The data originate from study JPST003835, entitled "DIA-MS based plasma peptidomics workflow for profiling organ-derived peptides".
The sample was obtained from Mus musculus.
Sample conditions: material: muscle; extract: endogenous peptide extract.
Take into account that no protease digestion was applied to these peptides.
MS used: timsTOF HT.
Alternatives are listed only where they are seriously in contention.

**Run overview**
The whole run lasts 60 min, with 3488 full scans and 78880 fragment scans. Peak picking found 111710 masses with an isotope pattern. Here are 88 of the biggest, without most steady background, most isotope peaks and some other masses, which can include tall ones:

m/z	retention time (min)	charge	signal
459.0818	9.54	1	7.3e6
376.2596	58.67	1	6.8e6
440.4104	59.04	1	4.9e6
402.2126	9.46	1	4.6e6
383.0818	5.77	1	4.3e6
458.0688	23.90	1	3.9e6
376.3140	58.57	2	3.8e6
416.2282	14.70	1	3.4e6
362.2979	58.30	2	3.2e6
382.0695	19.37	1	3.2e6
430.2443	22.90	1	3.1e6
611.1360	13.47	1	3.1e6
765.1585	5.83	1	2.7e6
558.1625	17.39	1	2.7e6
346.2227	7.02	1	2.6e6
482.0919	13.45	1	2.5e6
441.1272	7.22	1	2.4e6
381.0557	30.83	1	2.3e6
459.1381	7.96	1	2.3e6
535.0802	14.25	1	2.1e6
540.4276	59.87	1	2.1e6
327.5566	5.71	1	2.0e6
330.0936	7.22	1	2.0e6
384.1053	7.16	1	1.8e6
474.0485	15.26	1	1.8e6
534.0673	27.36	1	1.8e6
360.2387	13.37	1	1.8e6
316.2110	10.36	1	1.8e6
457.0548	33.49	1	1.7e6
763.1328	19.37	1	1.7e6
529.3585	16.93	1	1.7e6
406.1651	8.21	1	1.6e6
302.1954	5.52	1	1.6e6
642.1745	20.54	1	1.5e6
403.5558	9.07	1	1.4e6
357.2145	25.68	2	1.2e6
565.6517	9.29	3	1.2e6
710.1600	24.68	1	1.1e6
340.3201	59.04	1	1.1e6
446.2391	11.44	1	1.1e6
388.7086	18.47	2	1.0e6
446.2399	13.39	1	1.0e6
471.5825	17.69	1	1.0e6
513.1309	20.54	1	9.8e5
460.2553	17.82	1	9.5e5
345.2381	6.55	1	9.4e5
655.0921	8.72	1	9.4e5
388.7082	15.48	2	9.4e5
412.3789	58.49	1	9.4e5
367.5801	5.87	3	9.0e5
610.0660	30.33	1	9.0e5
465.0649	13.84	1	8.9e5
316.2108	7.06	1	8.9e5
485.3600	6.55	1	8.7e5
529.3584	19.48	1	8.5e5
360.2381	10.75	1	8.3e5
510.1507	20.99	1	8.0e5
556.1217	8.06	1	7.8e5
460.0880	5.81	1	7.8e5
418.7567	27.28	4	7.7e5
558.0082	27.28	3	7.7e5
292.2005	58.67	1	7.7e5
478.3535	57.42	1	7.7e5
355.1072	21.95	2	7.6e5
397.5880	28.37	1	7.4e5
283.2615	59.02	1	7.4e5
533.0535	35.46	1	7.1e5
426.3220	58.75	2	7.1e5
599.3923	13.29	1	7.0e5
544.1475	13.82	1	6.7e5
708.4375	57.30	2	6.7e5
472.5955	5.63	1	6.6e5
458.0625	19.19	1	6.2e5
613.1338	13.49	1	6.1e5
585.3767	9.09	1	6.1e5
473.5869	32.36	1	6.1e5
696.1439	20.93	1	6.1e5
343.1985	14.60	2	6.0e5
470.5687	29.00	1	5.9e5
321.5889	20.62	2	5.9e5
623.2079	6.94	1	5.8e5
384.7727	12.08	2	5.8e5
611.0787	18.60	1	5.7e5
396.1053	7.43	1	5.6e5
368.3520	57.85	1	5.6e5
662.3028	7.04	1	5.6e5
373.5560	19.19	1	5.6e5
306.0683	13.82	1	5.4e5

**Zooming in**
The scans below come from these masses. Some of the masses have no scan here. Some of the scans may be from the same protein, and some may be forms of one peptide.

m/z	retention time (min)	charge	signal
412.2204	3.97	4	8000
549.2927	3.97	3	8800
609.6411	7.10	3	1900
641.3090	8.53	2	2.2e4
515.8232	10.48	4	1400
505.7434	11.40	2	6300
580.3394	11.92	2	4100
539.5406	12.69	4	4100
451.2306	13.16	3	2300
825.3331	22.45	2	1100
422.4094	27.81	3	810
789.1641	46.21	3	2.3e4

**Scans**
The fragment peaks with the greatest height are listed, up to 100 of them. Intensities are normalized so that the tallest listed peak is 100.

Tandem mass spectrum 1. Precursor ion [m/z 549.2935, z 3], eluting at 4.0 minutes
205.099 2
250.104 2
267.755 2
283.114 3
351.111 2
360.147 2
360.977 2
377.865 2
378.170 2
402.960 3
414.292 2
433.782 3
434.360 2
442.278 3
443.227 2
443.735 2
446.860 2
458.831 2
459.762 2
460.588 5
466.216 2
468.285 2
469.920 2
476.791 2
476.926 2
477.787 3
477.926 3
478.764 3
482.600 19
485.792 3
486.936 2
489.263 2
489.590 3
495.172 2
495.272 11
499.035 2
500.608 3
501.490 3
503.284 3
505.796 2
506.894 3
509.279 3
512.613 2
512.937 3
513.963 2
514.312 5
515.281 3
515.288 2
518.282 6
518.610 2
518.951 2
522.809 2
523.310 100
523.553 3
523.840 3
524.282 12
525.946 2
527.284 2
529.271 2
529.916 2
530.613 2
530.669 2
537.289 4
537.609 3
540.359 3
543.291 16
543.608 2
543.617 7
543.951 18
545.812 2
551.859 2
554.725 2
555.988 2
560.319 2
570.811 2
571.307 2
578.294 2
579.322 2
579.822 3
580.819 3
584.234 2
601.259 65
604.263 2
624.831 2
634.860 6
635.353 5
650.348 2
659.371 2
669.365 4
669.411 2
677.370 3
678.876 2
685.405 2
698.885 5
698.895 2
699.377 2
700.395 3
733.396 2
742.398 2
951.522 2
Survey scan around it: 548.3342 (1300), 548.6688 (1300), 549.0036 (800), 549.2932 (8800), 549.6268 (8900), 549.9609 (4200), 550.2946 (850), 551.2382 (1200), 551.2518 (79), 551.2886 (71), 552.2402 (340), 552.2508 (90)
Peptide candidates:
  AEERDKRLAAKQSSG - near certain
Interpreted peaks: 523.310 y10 2+ | 601.259 b5 | 482.600 y13 3+ | 543.291 precursor-H2O 3+ | 543.617 precursor-NH3 3+ | 634.860 b11 2+ | 514.312 y10-H2O 2+ | 698.885 b12 2+ | 580.819 y11 2+ | 529.271 int ERDK | 650.348 y12-NH3 2+ | 733.396 b13-H2O 2+ | 250.104 y3 | 571.307 b10 2+ M+1 | 443.227 b7 2+ | 360.147 y4-H2O | 570.811 b10 2+ | 742.398 b13 2+ | 584.234 b5-NH3

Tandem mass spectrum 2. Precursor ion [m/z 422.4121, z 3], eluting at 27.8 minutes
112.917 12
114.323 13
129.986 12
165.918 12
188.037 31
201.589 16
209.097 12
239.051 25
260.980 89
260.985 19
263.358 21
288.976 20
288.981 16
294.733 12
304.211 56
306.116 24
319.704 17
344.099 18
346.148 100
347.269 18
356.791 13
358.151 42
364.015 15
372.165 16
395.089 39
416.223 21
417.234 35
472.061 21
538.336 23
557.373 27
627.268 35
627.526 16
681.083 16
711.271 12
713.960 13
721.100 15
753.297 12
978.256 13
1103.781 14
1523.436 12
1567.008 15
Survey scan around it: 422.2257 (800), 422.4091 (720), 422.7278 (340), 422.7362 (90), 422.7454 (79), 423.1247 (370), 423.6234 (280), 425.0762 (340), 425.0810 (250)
Peptide candidates: not identified

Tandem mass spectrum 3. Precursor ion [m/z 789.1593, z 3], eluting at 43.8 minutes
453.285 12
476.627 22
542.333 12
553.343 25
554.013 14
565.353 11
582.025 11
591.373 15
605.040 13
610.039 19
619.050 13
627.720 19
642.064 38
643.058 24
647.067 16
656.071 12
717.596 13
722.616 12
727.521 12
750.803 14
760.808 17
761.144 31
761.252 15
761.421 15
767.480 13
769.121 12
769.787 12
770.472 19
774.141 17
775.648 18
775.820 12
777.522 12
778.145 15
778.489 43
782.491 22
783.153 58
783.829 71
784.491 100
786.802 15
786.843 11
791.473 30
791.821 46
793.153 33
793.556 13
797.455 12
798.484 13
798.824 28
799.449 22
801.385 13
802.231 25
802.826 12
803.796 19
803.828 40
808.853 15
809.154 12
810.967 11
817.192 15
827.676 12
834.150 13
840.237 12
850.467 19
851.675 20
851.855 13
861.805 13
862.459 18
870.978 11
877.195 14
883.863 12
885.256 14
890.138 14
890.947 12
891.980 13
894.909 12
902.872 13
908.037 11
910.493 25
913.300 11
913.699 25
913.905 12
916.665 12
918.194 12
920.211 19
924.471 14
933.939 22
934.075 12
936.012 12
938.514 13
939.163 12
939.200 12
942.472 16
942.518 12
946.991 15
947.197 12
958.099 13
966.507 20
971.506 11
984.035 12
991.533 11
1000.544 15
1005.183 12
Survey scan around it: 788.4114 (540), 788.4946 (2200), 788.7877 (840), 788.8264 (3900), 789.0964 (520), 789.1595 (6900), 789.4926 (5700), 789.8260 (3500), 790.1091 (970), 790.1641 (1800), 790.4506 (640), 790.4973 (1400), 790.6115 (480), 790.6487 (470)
Peptide candidates: none found

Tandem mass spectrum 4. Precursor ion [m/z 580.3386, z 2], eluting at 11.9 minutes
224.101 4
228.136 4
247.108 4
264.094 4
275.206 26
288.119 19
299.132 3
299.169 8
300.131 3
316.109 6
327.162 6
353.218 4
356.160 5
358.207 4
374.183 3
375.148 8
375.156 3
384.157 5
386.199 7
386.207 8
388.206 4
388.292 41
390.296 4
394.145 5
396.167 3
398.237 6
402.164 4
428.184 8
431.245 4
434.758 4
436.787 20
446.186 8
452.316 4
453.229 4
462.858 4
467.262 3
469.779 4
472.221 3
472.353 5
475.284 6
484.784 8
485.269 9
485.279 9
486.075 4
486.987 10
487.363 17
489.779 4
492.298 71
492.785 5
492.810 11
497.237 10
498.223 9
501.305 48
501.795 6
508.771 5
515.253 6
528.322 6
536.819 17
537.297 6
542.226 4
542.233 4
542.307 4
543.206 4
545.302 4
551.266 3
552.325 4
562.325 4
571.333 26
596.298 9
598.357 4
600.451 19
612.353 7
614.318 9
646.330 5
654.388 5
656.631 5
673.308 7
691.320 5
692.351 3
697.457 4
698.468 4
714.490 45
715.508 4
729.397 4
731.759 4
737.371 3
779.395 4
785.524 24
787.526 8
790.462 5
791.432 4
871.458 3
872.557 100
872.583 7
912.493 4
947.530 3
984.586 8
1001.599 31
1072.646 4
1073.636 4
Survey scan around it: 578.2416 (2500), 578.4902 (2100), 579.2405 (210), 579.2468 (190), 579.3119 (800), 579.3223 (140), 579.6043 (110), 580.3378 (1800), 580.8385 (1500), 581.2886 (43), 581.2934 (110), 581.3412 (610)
Peptide candidates:
  SAESANLVLKK - near certain
Interpreted peaks: 872.557 y8 | 492.298 y9-H2O 2+ | 501.305 y9 2+ | 714.490 y6 | 388.292 y3 | 1001.599 y9 | 571.333 precursor-H2O 2+ | 275.206 y2 | 785.524 y7 | 436.787 y8 2+ | 600.451 y5 | 288.119 b3 | 487.363 y4 | 536.819 y10 2+ | 428.184 b5-H2O | 375.148 b4 | 446.186 b5 | 984.586 y9-NH3 | 673.308 b7 | 398.237 int ANLV | 492.785 y9-NH3 2+ | 1072.646 y10 | 542.226 b6-H2O | 543.206 b6-NH3 | 697.457 y6-NH3 | 228.136 int NL | 402.164 int ESAN

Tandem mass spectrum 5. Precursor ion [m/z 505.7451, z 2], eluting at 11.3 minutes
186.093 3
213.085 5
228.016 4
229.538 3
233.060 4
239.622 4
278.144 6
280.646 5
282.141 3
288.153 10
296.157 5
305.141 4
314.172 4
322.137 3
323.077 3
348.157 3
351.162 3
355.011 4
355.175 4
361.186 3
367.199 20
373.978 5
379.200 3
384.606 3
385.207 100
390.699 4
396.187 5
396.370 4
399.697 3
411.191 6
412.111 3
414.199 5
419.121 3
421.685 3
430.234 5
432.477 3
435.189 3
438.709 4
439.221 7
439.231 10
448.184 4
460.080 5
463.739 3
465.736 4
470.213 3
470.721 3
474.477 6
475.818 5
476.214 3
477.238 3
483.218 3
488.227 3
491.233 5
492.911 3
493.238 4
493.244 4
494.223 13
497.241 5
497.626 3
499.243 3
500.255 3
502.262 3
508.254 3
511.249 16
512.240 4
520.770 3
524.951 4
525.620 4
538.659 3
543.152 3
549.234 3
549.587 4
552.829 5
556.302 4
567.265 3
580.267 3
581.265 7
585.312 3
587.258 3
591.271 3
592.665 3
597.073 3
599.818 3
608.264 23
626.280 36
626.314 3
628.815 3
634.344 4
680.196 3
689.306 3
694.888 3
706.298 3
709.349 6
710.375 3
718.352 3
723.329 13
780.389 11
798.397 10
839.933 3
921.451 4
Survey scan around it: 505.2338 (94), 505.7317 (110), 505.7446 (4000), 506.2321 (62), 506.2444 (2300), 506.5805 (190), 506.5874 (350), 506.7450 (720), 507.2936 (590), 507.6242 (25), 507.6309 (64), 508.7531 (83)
Peptide candidates:
  DPPTTNPPTA - very likely
Interpreted peaks: 385.207 y4 | 626.280 b6 | 608.264 b6-H2O | 367.199 y4-H2O | 511.249 int PPTTN | 494.223 b5-H2O | 723.329 b7 | 780.389 y8-H2O | 288.153 y3 | 798.397 y8 | 411.191 b4 | 414.199 int PTTN | 213.085 b2 | 512.240 b5 | 282.141 a3 | 499.243 y5 | 706.298 b7-NH3

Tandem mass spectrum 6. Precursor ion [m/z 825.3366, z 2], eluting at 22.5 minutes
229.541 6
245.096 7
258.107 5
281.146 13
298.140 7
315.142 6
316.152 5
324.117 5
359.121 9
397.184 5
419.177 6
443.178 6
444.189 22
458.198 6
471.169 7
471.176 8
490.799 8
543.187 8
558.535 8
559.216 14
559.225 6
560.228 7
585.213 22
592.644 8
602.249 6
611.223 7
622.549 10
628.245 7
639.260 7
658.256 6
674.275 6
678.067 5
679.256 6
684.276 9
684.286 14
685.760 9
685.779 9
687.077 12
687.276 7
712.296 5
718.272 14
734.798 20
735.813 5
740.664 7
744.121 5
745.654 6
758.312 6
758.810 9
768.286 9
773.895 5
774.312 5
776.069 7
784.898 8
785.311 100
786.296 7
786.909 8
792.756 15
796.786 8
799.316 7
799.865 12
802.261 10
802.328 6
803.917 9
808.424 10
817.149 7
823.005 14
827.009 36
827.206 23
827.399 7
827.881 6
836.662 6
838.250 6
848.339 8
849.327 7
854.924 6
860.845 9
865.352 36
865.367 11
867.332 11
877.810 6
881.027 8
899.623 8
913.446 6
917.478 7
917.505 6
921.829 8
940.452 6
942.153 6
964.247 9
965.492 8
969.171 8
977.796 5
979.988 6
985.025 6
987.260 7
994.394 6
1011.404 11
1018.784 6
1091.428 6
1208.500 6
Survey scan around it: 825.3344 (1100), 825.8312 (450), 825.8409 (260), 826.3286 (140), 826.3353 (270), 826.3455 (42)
Peptide candidates:
  WQEDPEPEDENVY - near certain
Interpreted peaks: 785.311 b6 | 865.352 y7 | 444.189 b3 | 585.213 int PEDEN | 684.286 int PEDENV | 559.216 b4 | 281.146 y2 | 1011.404 b8 | 768.286 b6-NH3 | 359.121 int DEN | 848.339 y7-NH3 | 639.260 y5 | 471.169 int EDPE | 315.142 b2 | 994.394 y8

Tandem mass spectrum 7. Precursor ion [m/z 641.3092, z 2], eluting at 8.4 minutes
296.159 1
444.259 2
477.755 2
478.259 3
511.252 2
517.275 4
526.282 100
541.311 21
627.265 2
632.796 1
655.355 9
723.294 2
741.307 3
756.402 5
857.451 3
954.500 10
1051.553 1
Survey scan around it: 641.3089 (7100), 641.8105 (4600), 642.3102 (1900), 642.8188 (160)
Peptide candidates:
  DDPPTTNPPTAR - near certain
Interpreted peaks: 526.282 y10 2+ | 541.311 y5 | 954.500 y9 | 655.355 y6 | 756.402 y7 | 517.275 y10-H2O 2+ | 741.307 b7 | 857.451 y8 | 478.259 y9 2+ M+1 | 477.755 y9 2+ | 511.252 int PPTTN | 723.294 b7-H2O | 627.265 b6 | 444.259 y4 | 632.796 precursor-NH3 2+ | 296.159 int PPT | 1051.553 y10

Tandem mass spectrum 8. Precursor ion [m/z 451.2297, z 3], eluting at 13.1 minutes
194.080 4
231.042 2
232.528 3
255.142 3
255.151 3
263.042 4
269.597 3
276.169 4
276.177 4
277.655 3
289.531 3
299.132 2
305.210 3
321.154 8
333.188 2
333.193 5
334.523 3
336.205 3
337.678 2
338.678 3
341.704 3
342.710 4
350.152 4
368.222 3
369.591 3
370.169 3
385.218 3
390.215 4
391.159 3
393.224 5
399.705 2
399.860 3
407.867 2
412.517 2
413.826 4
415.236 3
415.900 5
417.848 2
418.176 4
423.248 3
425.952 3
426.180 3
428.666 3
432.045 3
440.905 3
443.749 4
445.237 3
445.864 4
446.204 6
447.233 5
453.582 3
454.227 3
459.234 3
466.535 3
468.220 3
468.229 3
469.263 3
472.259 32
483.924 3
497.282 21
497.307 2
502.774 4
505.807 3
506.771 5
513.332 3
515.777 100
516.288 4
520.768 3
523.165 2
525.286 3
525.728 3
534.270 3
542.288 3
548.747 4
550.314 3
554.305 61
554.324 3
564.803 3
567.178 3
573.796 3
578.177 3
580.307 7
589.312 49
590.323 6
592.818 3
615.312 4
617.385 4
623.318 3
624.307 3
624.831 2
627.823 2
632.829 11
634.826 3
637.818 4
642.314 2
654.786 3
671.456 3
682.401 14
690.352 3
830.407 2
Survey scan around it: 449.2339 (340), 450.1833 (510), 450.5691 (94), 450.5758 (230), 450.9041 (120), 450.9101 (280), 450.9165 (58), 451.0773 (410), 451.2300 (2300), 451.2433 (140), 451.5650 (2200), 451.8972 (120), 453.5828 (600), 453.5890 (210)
Peptide candidates:
  SSFSGGFKGPQPR - near certain
Interpreted peaks: 515.777 y10 2+ | 554.305 y5 | 589.312 y11 2+ | 472.259 y9 2+ | 497.282 y4 | 682.401 y6 | 632.829 y12 2+ | 580.307 y11-H2O 2+ | 333.193 int GFK | 506.771 y10-H2O 2+ | 276.169 int FK | 390.215 int GGFK | 443.749 y8 2+ | 277.655 y5 2+ | 341.704 y6 2+ | 391.159 b4-H2O | 255.142 y2-NH3 | 415.236 y7 2+ | 624.307 y12-NH3 2+ | 468.220 b10-NH3 2+ | 333.188 y6-NH3 2+

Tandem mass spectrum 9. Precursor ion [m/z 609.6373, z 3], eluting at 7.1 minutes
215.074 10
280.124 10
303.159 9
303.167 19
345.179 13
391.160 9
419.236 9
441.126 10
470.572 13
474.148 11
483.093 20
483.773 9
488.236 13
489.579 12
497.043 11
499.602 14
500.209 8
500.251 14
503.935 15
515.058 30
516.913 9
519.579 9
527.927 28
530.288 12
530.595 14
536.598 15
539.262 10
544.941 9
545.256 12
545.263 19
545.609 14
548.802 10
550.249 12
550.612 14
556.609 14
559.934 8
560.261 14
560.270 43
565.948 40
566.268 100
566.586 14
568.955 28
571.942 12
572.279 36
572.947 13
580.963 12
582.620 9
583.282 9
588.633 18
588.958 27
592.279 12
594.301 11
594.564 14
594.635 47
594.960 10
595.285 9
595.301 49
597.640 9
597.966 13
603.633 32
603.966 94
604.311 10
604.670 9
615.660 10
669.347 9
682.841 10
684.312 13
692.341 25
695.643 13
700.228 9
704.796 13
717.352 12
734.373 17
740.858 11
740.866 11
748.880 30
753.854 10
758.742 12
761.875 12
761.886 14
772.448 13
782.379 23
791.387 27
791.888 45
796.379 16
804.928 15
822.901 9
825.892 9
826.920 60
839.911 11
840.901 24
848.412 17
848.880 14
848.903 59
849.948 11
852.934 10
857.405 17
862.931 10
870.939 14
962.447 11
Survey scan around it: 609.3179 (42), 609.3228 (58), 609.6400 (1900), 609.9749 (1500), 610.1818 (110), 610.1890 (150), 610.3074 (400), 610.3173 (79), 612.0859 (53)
Peptide candidates:
  SSGVIQRHTEKENDNL - very likely
Interpreted peaks: 603.966 precursor-NH3 3+ | 826.920 y14 2+ | 791.888 b14 2+ M+1 | 603.633 precursor-H2O 3+ | 748.880 y12 2+ | 791.387 b14 2+ | 692.341 y11 2+ | 782.379 b14-H2O 2+ | 848.412 b15 2+ | 550.249 y9 2+ | 962.447 y8

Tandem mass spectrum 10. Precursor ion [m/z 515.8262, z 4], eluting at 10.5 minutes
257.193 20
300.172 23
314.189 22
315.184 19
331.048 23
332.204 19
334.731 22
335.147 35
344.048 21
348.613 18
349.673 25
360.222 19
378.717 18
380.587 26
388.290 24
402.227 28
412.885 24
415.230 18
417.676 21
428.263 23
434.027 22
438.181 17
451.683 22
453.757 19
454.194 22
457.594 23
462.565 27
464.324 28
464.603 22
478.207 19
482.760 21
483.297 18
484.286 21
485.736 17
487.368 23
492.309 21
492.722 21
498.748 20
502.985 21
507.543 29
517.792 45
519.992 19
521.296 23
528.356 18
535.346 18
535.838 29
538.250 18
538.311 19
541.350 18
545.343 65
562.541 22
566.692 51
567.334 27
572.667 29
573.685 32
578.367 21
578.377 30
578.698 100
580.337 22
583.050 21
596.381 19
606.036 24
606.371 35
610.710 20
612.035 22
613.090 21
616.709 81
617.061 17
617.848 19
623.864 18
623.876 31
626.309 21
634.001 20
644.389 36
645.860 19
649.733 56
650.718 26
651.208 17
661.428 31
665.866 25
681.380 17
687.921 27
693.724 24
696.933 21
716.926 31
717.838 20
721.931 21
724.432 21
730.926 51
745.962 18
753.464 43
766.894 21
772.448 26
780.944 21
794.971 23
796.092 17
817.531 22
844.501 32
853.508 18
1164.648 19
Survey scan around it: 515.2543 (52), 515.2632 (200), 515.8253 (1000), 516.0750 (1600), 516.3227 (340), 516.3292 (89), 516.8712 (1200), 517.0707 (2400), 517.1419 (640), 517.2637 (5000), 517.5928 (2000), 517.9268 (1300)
Peptide candidates:
  IVDVKANKHQIKQAVKKL - near certain
Interpreted peaks: 616.709 y16 3+ | 545.343 y14 3+ | 649.733 y17 3+ | 753.464 y13 2+ | 464.324 y8 2+ | 567.334 b10 2+ | 687.921 b12 2+ | 388.290 y3 | 487.368 y4 | 817.531 y14 2+ | 434.027 y15 4+ | 578.367 y15 3+ | 623.864 b11 2+ | 528.356 y9 2+

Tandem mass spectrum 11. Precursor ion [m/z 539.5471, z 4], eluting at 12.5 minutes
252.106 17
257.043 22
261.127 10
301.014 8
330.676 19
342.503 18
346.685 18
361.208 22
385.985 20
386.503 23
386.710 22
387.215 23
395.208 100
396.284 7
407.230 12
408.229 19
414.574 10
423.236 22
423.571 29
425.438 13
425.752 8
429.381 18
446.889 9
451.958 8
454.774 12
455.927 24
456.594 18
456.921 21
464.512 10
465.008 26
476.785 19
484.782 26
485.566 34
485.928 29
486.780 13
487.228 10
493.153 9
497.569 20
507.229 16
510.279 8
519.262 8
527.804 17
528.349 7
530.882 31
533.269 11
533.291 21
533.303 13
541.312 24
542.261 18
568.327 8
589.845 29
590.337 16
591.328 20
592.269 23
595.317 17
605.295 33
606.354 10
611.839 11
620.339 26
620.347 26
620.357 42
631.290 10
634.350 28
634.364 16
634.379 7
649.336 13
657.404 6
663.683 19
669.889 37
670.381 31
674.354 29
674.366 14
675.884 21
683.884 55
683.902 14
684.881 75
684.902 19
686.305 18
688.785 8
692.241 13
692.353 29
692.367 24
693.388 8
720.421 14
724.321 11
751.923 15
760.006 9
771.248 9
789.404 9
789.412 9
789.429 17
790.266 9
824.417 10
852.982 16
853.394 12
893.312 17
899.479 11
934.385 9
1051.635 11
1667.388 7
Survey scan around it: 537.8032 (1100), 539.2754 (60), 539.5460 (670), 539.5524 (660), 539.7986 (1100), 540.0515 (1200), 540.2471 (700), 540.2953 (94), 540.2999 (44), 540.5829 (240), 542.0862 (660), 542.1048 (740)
Peptide candidates:
  STTRKKIHEWVPPSTPYK - very likely
Interpreted peaks: 395.208 y7 2+ | 683.884 b11 2+ | 674.354 y6-H2O | 423.571 b10 3+ M+1 | 634.350 b10 2+ | 541.312 b9 2+ | 692.367 y6 | 361.208 b9 3+ | 423.236 b10 3+ | 476.785 b8 2+ | 346.685 y6 2+ | 595.317 y5 | 407.230 y3 | 789.412 y7

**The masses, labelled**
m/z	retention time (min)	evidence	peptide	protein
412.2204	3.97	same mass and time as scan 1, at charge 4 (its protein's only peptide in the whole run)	AEERDKRLAAKQSSG	Rps4x (rests on one peptide)
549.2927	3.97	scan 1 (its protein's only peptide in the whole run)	AEERDKRLAAKQSSG	Rps4x (rests on one peptide)
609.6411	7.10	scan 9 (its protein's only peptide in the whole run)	SSGVIQRHTEKENDNL	Cd163 (rests on one peptide)
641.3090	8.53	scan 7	DDPPTTNPPTAR	Ndufa12
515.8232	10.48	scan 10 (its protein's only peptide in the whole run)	IVDVKANKHQIKQAVKKL	Rpl23a (rests on one peptide)
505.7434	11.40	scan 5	DPPTTNPPTA	Ndufa12
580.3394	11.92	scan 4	SAESANLVLKK	Vwa5a
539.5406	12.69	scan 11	STTRKKIHEWVPPSTPYK	Ndufa12
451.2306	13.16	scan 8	SSFSGGFKGPQPR	Vwa5a
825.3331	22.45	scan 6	WQEDPEPEDENVY	Ndufb11
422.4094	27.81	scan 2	unlabelled	-
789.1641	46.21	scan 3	unlabelled	-

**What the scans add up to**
- Scans 4 and 8: 2 peptides of von Willebrand factor A domain-containing protein 5A (Vwa5a, Q99KC8). These scans cover residues 623-635 and 646-656 of its 793 residues.
- Scans 5, 7 and 11: 3 peptides of NADH dehydrogenase [ubiquinone] 1 alpha subcomplex subunit 12 (Ndufa12, Q7TMF3). These scans cover residues 95-106 and 128-145 of its 145 residues.